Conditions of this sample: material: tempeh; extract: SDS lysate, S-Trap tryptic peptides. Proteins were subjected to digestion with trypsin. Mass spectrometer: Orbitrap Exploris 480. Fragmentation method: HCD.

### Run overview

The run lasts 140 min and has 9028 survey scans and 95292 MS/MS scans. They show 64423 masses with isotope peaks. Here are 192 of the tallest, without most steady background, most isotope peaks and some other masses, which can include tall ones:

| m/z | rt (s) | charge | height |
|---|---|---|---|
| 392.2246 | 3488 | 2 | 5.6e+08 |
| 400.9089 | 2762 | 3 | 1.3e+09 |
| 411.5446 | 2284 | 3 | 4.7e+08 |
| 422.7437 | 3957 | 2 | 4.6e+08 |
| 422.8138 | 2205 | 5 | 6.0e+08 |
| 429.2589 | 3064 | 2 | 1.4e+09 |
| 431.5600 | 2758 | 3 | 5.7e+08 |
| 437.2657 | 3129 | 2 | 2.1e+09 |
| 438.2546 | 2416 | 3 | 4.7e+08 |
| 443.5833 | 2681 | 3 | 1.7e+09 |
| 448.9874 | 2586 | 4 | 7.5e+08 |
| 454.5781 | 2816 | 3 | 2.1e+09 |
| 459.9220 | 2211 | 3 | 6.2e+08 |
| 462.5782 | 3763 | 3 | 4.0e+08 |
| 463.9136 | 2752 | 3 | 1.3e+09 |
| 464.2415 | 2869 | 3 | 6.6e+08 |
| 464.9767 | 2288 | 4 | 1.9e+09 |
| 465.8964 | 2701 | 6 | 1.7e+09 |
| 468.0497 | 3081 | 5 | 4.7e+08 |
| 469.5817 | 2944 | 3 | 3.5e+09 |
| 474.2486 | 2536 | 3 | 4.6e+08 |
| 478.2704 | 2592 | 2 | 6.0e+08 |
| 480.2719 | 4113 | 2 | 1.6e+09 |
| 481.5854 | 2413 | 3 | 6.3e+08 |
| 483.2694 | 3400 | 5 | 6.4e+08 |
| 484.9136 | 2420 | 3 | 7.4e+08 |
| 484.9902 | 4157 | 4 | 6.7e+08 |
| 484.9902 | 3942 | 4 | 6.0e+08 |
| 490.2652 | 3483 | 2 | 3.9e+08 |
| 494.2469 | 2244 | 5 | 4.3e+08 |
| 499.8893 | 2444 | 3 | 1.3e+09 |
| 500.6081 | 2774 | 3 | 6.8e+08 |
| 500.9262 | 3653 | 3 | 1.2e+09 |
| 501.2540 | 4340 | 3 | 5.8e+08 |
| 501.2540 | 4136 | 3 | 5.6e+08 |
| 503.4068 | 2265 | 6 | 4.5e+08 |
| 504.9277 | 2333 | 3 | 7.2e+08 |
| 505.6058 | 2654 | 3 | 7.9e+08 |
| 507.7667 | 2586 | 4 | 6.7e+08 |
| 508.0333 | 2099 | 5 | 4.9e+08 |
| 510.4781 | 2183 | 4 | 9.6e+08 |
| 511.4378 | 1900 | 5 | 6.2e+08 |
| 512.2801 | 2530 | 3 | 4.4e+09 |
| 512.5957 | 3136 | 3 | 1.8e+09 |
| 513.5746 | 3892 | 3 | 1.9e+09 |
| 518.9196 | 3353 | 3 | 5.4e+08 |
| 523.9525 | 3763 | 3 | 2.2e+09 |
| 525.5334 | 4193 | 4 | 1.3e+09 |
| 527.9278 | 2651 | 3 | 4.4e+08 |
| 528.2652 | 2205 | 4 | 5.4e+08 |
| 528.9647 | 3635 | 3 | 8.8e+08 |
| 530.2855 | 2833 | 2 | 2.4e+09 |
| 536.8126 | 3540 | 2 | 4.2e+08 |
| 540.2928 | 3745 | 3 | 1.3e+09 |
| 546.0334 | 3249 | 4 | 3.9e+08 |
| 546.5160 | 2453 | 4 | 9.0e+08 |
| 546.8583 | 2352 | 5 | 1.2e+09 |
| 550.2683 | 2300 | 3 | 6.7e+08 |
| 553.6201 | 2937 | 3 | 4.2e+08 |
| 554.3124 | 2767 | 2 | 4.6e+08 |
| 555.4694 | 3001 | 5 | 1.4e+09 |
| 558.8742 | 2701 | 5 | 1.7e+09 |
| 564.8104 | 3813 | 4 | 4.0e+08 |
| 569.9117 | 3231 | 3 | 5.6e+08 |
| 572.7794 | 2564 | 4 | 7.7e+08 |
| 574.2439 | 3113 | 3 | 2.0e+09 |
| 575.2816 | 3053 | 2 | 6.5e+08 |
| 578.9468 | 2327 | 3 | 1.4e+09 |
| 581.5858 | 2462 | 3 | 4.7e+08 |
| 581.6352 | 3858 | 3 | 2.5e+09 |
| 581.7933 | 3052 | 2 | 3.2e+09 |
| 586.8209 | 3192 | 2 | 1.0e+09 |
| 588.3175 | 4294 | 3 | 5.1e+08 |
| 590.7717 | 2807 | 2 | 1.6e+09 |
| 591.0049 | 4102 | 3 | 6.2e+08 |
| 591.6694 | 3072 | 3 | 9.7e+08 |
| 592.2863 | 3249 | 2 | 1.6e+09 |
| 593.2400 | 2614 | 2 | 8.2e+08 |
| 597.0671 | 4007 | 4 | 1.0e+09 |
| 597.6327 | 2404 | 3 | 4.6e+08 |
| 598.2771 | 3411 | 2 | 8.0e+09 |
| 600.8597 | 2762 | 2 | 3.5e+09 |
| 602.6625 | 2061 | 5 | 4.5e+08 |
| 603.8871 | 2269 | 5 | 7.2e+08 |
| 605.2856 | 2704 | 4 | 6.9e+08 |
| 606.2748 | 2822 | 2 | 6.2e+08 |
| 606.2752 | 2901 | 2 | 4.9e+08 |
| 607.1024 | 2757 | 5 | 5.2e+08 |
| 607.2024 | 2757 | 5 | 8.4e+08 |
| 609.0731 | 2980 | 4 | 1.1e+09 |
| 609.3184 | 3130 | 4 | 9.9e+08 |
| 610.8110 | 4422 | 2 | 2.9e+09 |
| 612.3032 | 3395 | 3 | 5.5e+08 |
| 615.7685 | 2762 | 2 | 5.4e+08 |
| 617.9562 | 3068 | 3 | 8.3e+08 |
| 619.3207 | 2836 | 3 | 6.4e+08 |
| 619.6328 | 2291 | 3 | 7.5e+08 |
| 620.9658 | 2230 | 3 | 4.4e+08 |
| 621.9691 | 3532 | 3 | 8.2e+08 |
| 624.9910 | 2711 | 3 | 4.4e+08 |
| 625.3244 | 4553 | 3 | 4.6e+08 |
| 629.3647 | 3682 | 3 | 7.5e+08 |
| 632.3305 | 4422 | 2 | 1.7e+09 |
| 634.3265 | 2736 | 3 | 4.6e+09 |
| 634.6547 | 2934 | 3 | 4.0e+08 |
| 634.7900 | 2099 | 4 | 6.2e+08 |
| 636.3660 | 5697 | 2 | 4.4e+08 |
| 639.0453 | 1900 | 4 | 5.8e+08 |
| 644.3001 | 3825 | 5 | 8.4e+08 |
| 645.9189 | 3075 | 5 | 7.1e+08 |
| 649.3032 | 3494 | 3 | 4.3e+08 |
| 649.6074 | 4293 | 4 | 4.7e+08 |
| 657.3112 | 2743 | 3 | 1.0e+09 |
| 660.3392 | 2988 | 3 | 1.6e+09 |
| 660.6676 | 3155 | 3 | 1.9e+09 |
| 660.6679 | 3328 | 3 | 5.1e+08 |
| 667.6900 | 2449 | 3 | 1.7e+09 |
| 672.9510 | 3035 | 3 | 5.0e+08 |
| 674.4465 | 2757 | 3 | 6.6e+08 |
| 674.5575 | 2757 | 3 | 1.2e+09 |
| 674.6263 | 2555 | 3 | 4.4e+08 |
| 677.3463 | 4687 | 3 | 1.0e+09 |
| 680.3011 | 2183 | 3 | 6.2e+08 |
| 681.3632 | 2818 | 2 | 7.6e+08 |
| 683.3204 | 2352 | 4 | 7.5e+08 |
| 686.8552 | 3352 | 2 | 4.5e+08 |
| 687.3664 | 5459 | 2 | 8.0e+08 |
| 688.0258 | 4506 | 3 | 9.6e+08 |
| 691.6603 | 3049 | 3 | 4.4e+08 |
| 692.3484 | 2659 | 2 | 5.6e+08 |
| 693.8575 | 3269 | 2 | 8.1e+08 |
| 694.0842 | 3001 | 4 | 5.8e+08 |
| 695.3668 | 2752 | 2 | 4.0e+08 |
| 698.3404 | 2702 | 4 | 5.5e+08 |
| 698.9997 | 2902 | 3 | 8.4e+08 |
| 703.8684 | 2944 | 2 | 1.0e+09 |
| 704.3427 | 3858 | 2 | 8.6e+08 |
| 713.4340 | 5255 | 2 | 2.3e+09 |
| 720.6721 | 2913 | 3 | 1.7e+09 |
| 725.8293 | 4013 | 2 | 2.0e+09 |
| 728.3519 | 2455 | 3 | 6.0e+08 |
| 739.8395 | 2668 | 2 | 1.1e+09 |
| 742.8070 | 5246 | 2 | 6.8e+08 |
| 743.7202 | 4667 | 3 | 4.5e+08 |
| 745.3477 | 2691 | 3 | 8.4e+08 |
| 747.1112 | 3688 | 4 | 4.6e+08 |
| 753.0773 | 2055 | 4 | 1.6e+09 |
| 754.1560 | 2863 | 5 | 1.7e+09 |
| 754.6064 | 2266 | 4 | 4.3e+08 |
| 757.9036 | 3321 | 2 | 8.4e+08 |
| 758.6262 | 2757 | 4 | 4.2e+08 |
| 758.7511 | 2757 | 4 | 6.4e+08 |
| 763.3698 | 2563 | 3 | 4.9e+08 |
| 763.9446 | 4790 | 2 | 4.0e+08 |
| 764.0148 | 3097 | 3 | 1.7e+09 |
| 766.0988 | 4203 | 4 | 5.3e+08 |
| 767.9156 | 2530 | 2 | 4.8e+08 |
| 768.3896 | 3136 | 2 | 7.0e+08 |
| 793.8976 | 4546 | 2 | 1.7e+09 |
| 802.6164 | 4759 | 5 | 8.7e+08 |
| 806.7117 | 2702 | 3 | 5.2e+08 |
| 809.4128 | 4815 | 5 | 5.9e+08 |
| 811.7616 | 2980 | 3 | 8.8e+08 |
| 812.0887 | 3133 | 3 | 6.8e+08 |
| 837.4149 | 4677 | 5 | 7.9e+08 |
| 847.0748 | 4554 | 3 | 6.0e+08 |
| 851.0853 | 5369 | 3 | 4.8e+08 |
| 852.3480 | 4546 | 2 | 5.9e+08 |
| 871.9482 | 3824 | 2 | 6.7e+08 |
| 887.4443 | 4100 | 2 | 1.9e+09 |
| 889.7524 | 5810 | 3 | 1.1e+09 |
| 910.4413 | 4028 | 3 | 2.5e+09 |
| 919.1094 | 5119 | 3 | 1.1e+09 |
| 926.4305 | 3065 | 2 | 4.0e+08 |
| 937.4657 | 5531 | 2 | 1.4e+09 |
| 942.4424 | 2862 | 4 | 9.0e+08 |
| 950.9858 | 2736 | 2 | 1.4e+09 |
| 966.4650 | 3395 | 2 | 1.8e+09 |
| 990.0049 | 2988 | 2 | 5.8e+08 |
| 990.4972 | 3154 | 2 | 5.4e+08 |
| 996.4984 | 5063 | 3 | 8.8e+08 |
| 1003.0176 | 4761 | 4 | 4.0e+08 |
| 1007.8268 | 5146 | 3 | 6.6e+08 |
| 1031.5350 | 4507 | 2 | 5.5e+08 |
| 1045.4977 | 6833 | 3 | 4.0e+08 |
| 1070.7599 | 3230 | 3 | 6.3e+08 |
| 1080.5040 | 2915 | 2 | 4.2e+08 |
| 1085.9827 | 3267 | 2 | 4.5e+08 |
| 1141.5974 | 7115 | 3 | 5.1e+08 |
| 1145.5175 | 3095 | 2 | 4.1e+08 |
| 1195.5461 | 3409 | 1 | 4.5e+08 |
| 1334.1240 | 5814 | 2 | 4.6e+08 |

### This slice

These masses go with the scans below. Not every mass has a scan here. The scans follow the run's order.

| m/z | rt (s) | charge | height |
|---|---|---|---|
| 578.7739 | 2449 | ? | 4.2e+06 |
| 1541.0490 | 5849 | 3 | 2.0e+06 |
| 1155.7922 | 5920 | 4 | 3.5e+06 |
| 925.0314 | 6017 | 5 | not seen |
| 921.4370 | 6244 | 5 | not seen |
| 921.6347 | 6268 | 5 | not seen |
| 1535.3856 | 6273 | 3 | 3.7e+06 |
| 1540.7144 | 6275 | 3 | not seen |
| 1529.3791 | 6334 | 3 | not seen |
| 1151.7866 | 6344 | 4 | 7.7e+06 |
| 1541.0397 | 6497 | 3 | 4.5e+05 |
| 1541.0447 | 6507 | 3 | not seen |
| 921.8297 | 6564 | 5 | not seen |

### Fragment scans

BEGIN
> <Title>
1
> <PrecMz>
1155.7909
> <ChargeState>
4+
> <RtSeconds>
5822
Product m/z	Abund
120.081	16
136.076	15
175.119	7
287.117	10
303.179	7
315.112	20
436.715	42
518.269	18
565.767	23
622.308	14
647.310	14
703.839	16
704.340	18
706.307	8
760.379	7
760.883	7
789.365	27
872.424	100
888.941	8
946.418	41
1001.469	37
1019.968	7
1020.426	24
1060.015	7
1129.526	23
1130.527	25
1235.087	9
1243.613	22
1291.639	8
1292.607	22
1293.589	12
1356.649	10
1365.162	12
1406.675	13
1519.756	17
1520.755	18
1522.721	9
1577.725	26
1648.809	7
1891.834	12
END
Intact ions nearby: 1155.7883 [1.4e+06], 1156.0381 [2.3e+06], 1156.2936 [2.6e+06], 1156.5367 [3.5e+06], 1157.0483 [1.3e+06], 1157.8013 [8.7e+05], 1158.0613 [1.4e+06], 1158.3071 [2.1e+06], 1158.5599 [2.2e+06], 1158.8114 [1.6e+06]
Candidate: RPSYTNGPQEIYIQQGN(deam)GIFGM(ox)IFPGC(cam)PSTYQEPQESQQR
Confidence: 0.40
Next best: RPSYTNGPQEIYIQ(deam)QGNGIFGM(ox)IFPGC(cam)PSTYQEPQESQQR (0.40); RPSYTNGPQEIYIQQ(deam)GNGIFGM(ox)IFPGC(cam)PSTYQEPQESQQR (0.05)
Positional isomers that this scan does not fully resolve.
Interpreted peaks for the leading candidate:
  120.08 imm F
  136.08 imm Y
  175.12 y1
  303.18 y2
  315.11 int PGC(cam)
  436.72 y7^2+
  518.27 y4
  565.77 b10^2+
  622.31 b11^2+
  647.31 y5
  703.84 b12^2+
  704.34 b12^2+ 13C
  706.31 int PSTYQE
  760.38 b13^2+
  760.88 b13^2+ 13C
  789.37 y13^2+
  872.42 y7
  946.42 y16^2+
  1129.53 y9
  1130.53 b10
  1235.09 b22^2+
  1243.61 b11
  1291.64 b23^2+
  1356.65 b24-17^2+
  1365.16 b24^2+
  1406.68 b12
  1519.76 b13
  1520.76 b13 13C
  1577.73 y13
  1891.83 y16

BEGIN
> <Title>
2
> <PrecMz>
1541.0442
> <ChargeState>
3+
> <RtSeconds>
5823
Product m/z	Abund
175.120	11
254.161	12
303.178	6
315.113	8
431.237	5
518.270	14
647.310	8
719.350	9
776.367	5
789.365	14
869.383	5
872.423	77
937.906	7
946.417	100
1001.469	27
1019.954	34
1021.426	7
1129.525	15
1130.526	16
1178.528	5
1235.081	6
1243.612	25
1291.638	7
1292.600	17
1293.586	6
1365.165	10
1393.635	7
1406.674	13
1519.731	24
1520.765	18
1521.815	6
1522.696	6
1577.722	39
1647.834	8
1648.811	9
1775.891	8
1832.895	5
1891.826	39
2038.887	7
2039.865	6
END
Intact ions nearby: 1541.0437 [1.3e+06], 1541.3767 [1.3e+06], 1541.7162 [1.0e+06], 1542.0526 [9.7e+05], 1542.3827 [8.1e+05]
Candidate: RPSYTNGPQEIYIQQGN(deam)GIFGM(ox)IFPGC(cam)PSTYQEPQESQQR picked at isotope +1
Confidence: 0.85
Interpreted peaks:
  175.12 y1
  254.16 b2
  303.18 y2
  315.11 int PGC(cam)
  431.24 y3
  518.27 y4
  647.31 y5
  719.35 b6
  776.37 b7
  789.37 y13^2+
  869.38 y14^2+
  872.42 y7
  937.91 y16-17^2+
  946.42 y16^2+
  1019.95 y17^2+
  1129.53 y9
  1130.53 b10
  1178.53 y20^2+
  1235.08 b22^2+
  1243.61 b11
  1291.64 b23^2+
  1292.60 y10
  1365.17 b24^2+
  1393.64 y11
  1406.67 b12
  1577.72 y13
  1647.83 b14
  1775.89 b15
  1832.90 b16
  1891.83 y16
  2038.89 y17

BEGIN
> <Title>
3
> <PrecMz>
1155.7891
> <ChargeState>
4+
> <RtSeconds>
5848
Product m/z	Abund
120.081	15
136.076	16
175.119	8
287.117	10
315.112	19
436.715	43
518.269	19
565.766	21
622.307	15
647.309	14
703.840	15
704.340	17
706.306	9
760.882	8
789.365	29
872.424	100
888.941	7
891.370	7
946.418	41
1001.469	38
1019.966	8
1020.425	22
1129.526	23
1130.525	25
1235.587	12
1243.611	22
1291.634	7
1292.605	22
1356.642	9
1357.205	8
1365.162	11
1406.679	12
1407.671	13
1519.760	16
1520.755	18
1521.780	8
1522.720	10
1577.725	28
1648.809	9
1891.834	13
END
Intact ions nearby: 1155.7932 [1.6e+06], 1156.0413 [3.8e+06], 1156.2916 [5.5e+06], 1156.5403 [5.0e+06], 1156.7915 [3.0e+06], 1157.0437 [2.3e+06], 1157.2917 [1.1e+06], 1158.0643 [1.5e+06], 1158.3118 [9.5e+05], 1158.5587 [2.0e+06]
Candidate: RPSYTNGPQEIYIQQGN(deam)GIFGM(ox)IFPGC(cam)PSTYQEPQESQQR
Confidence: 0.45
Next best: RPSYTNGPQEIYIQ(deam)QGNGIFGM(ox)IFPGC(cam)PSTYQEPQESQQR (0.35); RPSYTNGPQEIYIQQ(deam)GNGIFGM(ox)IFPGC(cam)PSTYQEPQESQQR (0.05)
Positional isomers that this scan does not fully resolve.
Interpreted peaks for the leading candidate:
  120.08 imm F
  136.08 imm Y
  175.12 y1
  315.11 int PGC(cam)
  436.72 y7^2+
  518.27 y4
  565.77 b10^2+
  622.31 b11^2+
  647.31 y5
  703.84 b12^2+
  704.34 b12^2+ 13C
  706.31 int PSTYQE
  789.37 y13^2+
  872.42 y7
  946.42 y16^2+
  1129.53 y9
  1130.53 b10
  1243.61 b11
  1291.63 b23^2+
  1356.64 b24-17^2+
  1365.16 b24^2+
  1406.68 b12
  1407.67 b12 13C
  1519.76 b13
  1520.76 b13 13C
  1577.73 y13
  1891.83 y16

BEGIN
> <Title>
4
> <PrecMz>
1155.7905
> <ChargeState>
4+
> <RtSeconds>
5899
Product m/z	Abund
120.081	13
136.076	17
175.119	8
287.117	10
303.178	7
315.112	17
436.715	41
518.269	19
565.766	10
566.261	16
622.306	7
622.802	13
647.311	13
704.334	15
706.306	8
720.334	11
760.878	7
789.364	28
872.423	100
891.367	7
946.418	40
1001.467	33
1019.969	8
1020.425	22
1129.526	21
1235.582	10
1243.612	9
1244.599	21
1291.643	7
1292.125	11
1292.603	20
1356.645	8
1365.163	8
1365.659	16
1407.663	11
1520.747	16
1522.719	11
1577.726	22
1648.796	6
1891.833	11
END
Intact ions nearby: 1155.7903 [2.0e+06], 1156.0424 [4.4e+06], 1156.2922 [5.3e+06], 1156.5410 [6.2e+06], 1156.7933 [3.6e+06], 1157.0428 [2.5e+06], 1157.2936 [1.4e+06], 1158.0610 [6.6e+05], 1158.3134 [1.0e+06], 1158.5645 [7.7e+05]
Candidate: RPSYTN(deam)GPQEIYIQQGNGIFGM(ox)IFPGC(cam)PSTYQEPQESQQR
Confidence: 0.90
Interpreted peaks:
  120.08 imm F
  136.08 imm Y
  175.12 y1
  303.18 y2
  315.11 int PGC(cam)
  436.72 y7^2+
  518.27 y4
  566.26 b10^2+
  622.80 b11^2+
  647.31 y5
  704.33 b12^2+
  706.31 int PSTYQE
  720.33 b6
  760.88 b13^2+
  789.36 y13^2+
  872.42 y7
  946.42 y16^2+
  1001.47 y8
  1019.97 y17^2+
  1129.53 y9
  1244.60 b11
  1291.64 b23^2+
  1292.60 y10
  1356.65 b24-17^2+
  1365.16 b24^2+
  1365.66 b24^2+ 13C
  1407.66 b12
  1520.75 b13
  1577.73 y13
  1648.80 b14
  1891.83 y16

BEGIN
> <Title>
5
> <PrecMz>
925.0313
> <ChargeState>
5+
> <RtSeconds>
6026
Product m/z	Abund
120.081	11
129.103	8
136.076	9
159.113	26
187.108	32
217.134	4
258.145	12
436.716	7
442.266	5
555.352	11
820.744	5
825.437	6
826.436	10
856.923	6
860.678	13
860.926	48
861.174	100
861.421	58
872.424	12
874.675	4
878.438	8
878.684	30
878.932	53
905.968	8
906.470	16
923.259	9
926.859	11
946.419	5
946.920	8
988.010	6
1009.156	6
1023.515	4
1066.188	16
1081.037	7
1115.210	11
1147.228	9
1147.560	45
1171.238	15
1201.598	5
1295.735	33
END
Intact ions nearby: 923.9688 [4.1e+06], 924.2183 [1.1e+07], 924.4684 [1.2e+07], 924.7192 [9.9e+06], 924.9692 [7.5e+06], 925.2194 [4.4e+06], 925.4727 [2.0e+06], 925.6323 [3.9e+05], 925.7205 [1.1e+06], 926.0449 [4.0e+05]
Candidate: not identified

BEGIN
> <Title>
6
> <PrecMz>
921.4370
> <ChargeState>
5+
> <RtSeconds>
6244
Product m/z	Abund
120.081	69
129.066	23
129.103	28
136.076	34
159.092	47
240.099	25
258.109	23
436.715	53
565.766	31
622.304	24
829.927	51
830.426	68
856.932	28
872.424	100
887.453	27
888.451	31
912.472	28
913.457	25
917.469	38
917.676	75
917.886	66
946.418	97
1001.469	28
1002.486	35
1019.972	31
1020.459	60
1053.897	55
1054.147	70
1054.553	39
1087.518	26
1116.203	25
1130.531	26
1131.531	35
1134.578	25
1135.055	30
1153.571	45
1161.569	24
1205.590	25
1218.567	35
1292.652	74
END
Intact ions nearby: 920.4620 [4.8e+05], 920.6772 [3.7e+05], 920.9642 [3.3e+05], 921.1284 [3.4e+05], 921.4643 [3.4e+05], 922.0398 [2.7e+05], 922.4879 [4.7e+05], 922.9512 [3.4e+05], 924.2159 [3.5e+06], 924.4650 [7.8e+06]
Against scan 4, this peptide measures about 16.98 Da lighter. Recurring here: scan 4's y7, y7^2+ and y16^2+.
Candidate: RPSYTNGPQEIYIQQGNGIFGMIFPGC(cam)PSTYQEPQESQQR
Confidence: 0.60
Interpreted peaks:
  120.08 imm F
  136.08 imm Y
  436.72 y7^2+
  565.77 b10^2+
  622.30 b11^2+
  872.42 y7
  946.42 y16^2+
  1002.49 b18^2+
  1130.53 b10
  1131.53 b10 13C

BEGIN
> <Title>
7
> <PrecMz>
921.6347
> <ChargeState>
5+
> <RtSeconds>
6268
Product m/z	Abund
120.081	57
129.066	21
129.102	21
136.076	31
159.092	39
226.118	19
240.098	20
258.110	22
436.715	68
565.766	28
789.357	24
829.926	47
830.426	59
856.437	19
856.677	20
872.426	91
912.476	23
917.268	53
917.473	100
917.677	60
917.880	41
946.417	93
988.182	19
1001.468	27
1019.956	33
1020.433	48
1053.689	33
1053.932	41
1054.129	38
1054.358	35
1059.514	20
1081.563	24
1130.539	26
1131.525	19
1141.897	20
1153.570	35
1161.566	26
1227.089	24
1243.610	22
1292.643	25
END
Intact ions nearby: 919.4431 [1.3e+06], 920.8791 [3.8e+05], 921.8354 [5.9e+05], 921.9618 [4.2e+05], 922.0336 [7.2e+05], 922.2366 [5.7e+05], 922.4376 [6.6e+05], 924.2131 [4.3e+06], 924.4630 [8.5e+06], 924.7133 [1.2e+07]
Against scan 4, this peptide measures about 16.00 Da lighter. Shared peaks include scan 4's y7, y7^2+, y13^2+, y16^2+ and y17^2+.
Candidate: RPSYTNGPQEIYIQQGN(deam)GIFGMIFPGC(cam)PSTYQEPQESQQR
Confidence: 0.75
Next best: RPSYTNGPQEIYIQ(deam)QGNGIFGMIFPGC(cam)PSTYQEPQESQQR (0.05); RPSYTNGPQEIYIQQ(deam)GNGIFGMIFPGC(cam)PSTYQEPQESQQR (0.05)
Positional isomers that this scan does not fully resolve.
Interpreted peaks for the leading candidate:
  120.08 imm F
  136.08 imm Y
  436.72 y7^2+
  565.77 b10^2+
  789.36 y13^2+
  872.43 y7
  946.42 y16^2+
  1001.47 b9
  1019.96 y17^2+
  1059.51 b19^2+
  1130.54 b10
  1161.57 b21^2+
  1227.09 b22^2+
  1243.61 b11

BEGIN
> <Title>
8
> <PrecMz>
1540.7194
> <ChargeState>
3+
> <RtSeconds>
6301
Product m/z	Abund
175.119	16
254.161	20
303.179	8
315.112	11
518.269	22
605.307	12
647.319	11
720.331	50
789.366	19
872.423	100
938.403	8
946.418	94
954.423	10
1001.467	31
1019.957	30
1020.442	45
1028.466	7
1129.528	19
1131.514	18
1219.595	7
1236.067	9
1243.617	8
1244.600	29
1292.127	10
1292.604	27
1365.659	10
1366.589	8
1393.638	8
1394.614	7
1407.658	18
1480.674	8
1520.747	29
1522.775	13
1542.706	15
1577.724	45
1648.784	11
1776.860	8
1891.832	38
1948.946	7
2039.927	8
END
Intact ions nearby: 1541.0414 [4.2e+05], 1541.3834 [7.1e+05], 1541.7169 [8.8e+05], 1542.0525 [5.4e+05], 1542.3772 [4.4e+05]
Same neutral mass as scan 4, at another charge, but 7 min later. Shared peaks include that scan's y8, y9, y10, y13, y13^2+, y16, y16^2+ and y17^2+.
Candidate: RPSYTN(deam)GPQEIYIQQGNGIFGM(ox)IFPGC(cam)PSTYQEPQESQQR
Confidence: 0.99
Interpreted peaks:
  175.12 y1
  254.16 b2
  303.18 y2
  315.11 int PGC(cam)
  518.27 y4
  605.31 b5
  647.32 y5
  720.33 b6
  789.37 y13^2+
  872.42 y7
  946.42 y16^2+
  1001.47 y8
  1019.96 y17^2+
  1129.53 y9
  1131.51 b10
  1244.60 b11
  1292.60 y10
  1393.64 y11
  1407.66 b12
  1480.67 y12
  1520.75 b13
  1577.72 y13
  1648.78 b14
  1776.86 b15
  1891.83 y16

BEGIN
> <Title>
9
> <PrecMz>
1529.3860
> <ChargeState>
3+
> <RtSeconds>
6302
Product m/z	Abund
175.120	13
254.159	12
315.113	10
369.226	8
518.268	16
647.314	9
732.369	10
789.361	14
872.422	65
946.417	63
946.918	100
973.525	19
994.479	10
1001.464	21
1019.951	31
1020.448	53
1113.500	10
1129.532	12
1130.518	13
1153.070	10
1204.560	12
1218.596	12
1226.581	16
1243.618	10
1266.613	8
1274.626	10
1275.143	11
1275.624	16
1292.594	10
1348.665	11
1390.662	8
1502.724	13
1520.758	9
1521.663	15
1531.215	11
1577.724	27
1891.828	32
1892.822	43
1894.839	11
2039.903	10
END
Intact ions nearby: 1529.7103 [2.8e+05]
Candidate: RPSYTN(-nh3)GPQEIYIQQGNGIFGMIFPGC(cam)PSTYQEPQESQQR
Confidence: 0.20
Next best: RPSYTNGPQ(-nh3)EIYIQQGNGIFGMIFPGC(cam)PSTYQEPQESQQR (0.05); RPSYTNGPQEIYIQQGN(-nh3)GIFGMIFPGC(cam)PSTYQEPQESQQR (0.05)
Positional isomers that this scan does not fully resolve.
Interpreted peaks for the leading candidate:
  175.12 y1
  254.16 b2
  315.11 int PGC(cam)
  518.27 y4
  647.31 y5
  789.36 y13^2+
  872.42 y7
  946.42 y16^2+
  946.92 y16^2+ 13C
  1001.46 y8
  1019.95 y17^2+
  1020.45 y17^2+ 13C
  1113.50 b10
  1129.53 y9
  1226.58 b11
  1274.63 b23^2+
  1292.59 y10
  1502.72 b13
  1577.72 y13
  1891.83 y16
  1892.82 y16 13C

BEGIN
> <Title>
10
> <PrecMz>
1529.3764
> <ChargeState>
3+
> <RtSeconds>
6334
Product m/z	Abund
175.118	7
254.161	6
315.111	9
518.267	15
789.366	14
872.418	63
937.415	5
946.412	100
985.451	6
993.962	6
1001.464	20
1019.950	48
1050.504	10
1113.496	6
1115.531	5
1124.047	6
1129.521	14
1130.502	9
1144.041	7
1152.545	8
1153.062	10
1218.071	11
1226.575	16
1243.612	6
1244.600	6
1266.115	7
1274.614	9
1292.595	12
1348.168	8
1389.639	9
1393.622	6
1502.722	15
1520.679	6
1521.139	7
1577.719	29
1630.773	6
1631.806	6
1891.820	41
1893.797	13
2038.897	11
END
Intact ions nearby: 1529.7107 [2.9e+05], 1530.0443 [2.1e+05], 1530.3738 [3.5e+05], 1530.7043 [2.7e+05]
Candidate: unassigned

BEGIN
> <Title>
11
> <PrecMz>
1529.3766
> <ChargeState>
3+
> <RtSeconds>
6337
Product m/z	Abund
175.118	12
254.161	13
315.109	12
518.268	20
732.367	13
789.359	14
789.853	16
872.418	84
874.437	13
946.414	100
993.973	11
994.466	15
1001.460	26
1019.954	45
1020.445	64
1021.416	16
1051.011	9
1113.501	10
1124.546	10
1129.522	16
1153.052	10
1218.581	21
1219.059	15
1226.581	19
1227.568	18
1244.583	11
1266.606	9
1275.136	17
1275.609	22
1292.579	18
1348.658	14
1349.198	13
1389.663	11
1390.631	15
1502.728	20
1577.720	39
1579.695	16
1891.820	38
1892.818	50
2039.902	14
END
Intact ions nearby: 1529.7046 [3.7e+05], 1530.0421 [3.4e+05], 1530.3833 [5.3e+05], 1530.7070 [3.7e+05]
Candidate: RPSYTN(-nh3)GPQEIYIQQGNGIFGMIFPGC(cam)PSTYQEPQESQQR
Confidence: 0.25
Next best: RPSYTNGPQ(-nh3)EIYIQQGNGIFGMIFPGC(cam)PSTYQEPQESQQR (0.10)
Positional isomers that this scan does not fully resolve.
Interpreted peaks for the leading candidate:
  175.12 y1
  254.16 b2
  518.27 y4
  789.36 y13^2+
  872.42 y7
  946.41 y16^2+
  993.97 b18^2+
  994.47 b18^2+ 13C
  1001.46 y8
  1019.95 y17^2+
  1113.50 b10
  1129.52 y9
  1226.58 b11
  1292.58 y10
  1389.66 b12
  1502.73 b13
  1577.72 y13
  1891.82 y16
  1892.82 y16 13C

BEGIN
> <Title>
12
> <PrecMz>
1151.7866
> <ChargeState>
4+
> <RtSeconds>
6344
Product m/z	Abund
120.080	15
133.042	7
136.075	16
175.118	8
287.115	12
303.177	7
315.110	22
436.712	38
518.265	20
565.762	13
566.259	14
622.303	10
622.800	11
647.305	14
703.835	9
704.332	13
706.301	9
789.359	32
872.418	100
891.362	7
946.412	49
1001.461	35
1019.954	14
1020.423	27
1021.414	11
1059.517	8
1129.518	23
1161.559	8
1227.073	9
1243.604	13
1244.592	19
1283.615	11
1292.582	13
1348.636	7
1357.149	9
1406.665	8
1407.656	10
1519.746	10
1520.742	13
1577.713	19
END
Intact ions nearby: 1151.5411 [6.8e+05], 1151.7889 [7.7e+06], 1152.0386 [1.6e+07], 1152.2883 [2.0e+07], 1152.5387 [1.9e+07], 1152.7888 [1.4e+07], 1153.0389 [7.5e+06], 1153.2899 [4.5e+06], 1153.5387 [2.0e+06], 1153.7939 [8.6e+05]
Relative to scan 4, this peptide measures about 16.02 Da lighter. Shared peaks include scan 4's y7, y7^2+, y9, y10, y13, y13^2+, y16^2+ and y17^2+. Shifted by that mass, divided by the ion's charge: scan 4's b23^2+ to 1283.62, b24^2+ to 1357.15.
Candidate: RPSYTNGPQEIYIQQGN(deam)GIFGMIFPGC(cam)PSTYQEPQESQQR
Confidence: 0.80
Next best: RPSYTNGPQEIYIQ(deam)QGNGIFGMIFPGC(cam)PSTYQEPQESQQR (0.05)
Positional isomers that this scan does not fully resolve.
Interpreted peaks for the leading candidate:
  120.08 imm F
  133.04 imm C(cam)
  136.08 imm Y
  175.12 y1
  303.18 y2
  315.11 int PGC(cam)
  436.71 y7^2+
  518.27 y4
  565.76 b10^2+
  566.26 b10^2+ 13C
  622.30 b11^2+
  622.80 b11^2+ 13C
  647.31 y5
  703.84 b12^2+
  704.33 b12^2+ 13C
  706.30 int PSTYQE
  789.36 y13^2+
  872.42 y7
  946.41 y16^2+
  1019.95 y17^2+
  1059.52 b19^2+
  1129.52 y9
  1161.56 b21^2+
  1227.07 b22^2+
  1243.60 b11
  1283.62 b23^2+
  1292.58 y10
  1348.64 b24-17^2+
  1357.15 b24^2+
  1406.67 b12
  1407.66 b12 13C
  1519.75 b13
  1520.74 b13 13C
  1577.71 y13

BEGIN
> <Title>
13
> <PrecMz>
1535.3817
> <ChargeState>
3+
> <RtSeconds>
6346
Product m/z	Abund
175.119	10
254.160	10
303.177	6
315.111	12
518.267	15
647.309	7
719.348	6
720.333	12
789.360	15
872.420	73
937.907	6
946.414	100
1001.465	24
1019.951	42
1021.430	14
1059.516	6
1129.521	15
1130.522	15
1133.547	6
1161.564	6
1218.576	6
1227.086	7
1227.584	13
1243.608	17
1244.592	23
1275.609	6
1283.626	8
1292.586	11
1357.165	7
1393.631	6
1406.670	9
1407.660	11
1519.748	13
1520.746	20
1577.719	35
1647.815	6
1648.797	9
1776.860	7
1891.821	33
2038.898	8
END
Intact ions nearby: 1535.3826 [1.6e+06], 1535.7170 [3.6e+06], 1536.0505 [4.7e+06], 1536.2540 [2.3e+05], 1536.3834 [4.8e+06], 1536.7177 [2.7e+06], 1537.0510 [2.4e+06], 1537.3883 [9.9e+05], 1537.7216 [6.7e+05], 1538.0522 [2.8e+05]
Compared with scan 4, the neutral mass is about 16.01 Da lighter. Shared peaks include scan 4's y7, y9, y10, y13, y13^2+, y16, y16^2+ and y17^2+. Shifted by that mass, divided by the ion's charge: that scan's b23^2+ to 1283.63, b24^2+ to 1357.17.
Candidate: RPSYTNGPQEIYIQQGN(deam)GIFGMIFPGC(cam)PSTYQEPQESQQR
Confidence: 0.50
Next best: RPSYTNGPQEIYIQ(deam)QGNGIFGMIFPGC(cam)PSTYQEPQESQQR (0.25); RPSYTNGPQEIYIQQ(deam)GNGIFGMIFPGC(cam)PSTYQEPQESQQR (0.20)
Positional isomers that this scan does not fully resolve.
Interpreted peaks for the leading candidate:
  175.12 y1
  254.16 b2
  303.18 y2
  315.11 int PGC(cam)
  518.27 y4
  647.31 y5
  719.35 b6
  789.36 y13^2+
  872.42 y7
  937.91 y16-17^2+
  946.41 y16^2+
  1019.95 y17^2+
  1059.52 b19^2+
  1129.52 y9
  1130.52 b10
  1161.56 b21^2+
  1218.58 b22-17^2+
  1227.09 b22^2+
  1227.58 b22^2+ 13C
  1243.61 b11
  1283.63 b23^2+
  1292.59 y10
  1357.17 b24^2+
  1393.63 y11
  1406.67 b12
  1519.75 b13
  1520.75 b13 13C
  1577.72 y13
  1647.82 b14
  1891.82 y16
  2038.90 y17

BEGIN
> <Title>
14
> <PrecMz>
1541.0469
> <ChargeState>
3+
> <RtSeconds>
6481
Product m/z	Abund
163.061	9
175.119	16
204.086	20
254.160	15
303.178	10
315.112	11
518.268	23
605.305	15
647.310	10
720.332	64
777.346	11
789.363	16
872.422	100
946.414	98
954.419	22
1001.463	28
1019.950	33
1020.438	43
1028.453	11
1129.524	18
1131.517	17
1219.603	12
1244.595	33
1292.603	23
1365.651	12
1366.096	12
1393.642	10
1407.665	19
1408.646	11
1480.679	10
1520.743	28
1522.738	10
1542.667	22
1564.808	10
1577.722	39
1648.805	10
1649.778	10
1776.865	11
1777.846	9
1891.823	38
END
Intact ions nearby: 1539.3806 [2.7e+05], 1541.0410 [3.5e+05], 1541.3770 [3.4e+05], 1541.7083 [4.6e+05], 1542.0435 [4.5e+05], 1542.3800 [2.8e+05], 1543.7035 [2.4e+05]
Relative to scan 8, this peptide measures about 0.98 Da heavier. Recurring here: scan 8's y10, y11, y12, y13, y13^2+, y16, y16^2+ and y17^2+.
Candidate: RPSYTN(deam)GPQEIYIQQGN(deam)GIFGM(ox)IFPGC(cam)PSTYQEPQESQQR
Confidence: 0.70
Next best: RPSYTN(deam)GPQEIYIQQGNGIFGM(ox)IFPGC(cam)PSTYQEPQESQQR picked at isotope +1 (0.15); RPSYTN(deam)GPQEIYIQ(deam)QGNGIFGM(ox)IFPGC(cam)PSTYQEPQESQQR (0.05); RPSYTN(deam)GPQEIYIQQ(deam)GNGIFGM(ox)IFPGC(cam)PSTYQEPQESQQR (0.05)
Interpreted peaks for the leading candidate:
  175.12 y1
  254.16 b2
  303.18 y2
  315.11 int PGC(cam)
  518.27 y4
  605.31 b5
  647.31 y5
  720.33 b6
  777.35 b7
  789.36 y13^2+
  872.42 y7
  946.41 y16^2+
  1001.46 y8
  1019.95 y17^2+
  1129.52 y9
  1131.52 b10
  1244.60 b11
  1292.60 y10
  1365.65 b24^2+
  1393.64 y11
  1407.67 b12
  1480.68 y12
  1520.74 b13
  1542.67 y27-17^2+
  1577.72 y13
  1648.81 b14
  1776.87 b15
  1891.82 y16

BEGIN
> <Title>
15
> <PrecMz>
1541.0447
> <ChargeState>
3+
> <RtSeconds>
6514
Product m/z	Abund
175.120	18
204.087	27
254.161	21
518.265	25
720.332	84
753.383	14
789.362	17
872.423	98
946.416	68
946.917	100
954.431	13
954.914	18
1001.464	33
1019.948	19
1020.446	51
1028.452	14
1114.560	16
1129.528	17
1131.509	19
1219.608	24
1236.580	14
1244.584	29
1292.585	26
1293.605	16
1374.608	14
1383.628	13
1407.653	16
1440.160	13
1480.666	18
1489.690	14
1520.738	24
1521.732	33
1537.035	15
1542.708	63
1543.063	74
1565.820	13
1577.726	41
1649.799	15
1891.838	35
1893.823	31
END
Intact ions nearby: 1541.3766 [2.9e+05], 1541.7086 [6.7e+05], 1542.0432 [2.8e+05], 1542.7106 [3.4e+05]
Against scan 8, the neutral mass is about 0.98 Da heavier. Shared peaks include that scan's y9, y10, y12, y13, y13^2+, y16, y16^2+ and y17^2+.
Candidate: RPSYTN(deam)GPQEIYIQQGN(deam)GIFGM(ox)IFPGC(cam)PSTYQEPQESQQR
Confidence: 0.55
Next best: RPSYTN(deam)GPQEIYIQ(deam)QGNGIFGM(ox)IFPGC(cam)PSTYQEPQESQQR (0.15); RPSYTN(deam)GPQEIYIQQGNGIFGM(ox)IFPGC(cam)PSTYQEPQESQQR picked at isotope +1 (0.15)
Interpreted peaks for the leading candidate:
  175.12 y1
  254.16 b2
  518.27 y4
  720.33 b6
  789.36 y13^2+
  872.42 y7
  946.42 y16^2+
  946.92 y16^2+ 13C
  1001.46 y8
  1019.95 y17^2+
  1129.53 y9
  1131.51 b10
  1244.58 b11
  1292.59 y10
  1407.65 b12
  1480.67 y12
  1520.74 b13
  1521.73 b13 13C
  1577.73 y13
  1891.84 y16

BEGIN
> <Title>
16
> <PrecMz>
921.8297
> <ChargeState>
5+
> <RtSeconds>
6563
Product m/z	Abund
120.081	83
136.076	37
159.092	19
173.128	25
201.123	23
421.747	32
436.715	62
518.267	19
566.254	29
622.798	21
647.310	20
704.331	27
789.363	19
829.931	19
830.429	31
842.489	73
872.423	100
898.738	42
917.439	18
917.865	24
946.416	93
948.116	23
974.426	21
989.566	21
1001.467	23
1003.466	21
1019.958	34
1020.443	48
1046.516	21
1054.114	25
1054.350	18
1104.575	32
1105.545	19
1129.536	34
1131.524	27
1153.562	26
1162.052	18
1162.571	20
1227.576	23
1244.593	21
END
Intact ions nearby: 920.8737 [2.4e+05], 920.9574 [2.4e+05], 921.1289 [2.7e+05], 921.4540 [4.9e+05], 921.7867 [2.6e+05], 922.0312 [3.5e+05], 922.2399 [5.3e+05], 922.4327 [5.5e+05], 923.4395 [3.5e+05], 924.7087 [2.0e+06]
Compared with scan 4, this peptide measures about 15.02 Da lighter. Recurring here: that scan's y4, y5, y7, y7^2+, y8, y13^2+, y16^2+ and y17^2+.
Candidate: RPSYTN(deam)GPQEIYIQQGN(deam)GIFGMIFPGC(cam)PSTYQEPQESQQR
Confidence: 0.75
Next best: RPSYTNGPQ(deam)EIYIQQGN(deam)GIFGMIFPGC(cam)PSTYQEPQESQQR (0.05)
Positional isomers that this scan does not fully resolve.
Interpreted peaks for the leading candidate:
  120.08 imm F
  136.08 imm Y
  436.72 y7^2+
  518.27 y4
  566.25 b10^2+
  622.80 b11^2+
  647.31 y5
  704.33 b12^2+
  789.36 y13^2+
  872.42 y7
  917.44 b16^2+
  946.42 y16^2+
  1001.47 y8
  1003.47 b18^2+
  1019.96 y17^2+
  1162.05 b21^2+
  1227.58 b22^2+
  1244.59 b11

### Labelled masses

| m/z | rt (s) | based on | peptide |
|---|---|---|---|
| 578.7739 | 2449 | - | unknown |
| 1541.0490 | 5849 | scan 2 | RPSYTNGPQEIYIQQGN(deam)GIFGM(ox)IFPGC(cam)PSTYQEPQESQQR picked at isotope +1 |
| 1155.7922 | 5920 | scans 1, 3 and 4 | RPSYTN(deam)GPQEIYIQQGNGIFGM(ox)IFPGC(cam)PSTYQEPQESQQR |
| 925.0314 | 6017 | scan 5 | unknown |
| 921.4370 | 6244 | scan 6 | RPSYTNGPQEIYIQQGNGIFGMIFPGC(cam)PSTYQEPQESQQR (uncertain) |
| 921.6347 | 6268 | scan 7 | RPSYTNGPQEIYIQQGN(deam)GIFGMIFPGC(cam)PSTYQEPQESQQR (site uncertain) |
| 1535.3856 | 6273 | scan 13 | RPSYTNGPQEIYIQQGN(deam)GIFGMIFPGC(cam)PSTYQEPQESQQR (site uncertain) |
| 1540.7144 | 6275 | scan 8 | RPSYTN(deam)GPQEIYIQQGNGIFGM(ox)IFPGC(cam)PSTYQEPQESQQR |
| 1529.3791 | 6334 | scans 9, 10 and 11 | RPSYTN(-nh3)GPQEIYIQQGNGIFGMIFPGC(cam)PSTYQEPQESQQR (only a guess) |
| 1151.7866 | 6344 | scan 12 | RPSYTNGPQEIYIQQGN(deam)GIFGMIFPGC(cam)PSTYQEPQESQQR (site uncertain) |
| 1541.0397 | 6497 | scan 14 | RPSYTN(deam)GPQEIYIQQGN(deam)GIFGM(ox)IFPGC(cam)PSTYQEPQESQQR (modification uncertain) |
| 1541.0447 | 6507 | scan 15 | RPSYTN(deam)GPQEIYIQQGN(deam)GIFGM(ox)IFPGC(cam)PSTYQEPQESQQR (modification uncertain) |
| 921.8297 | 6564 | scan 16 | RPSYTN(deam)GPQEIYIQQGN(deam)GIFGMIFPGC(cam)PSTYQEPQESQQR (site uncertain) |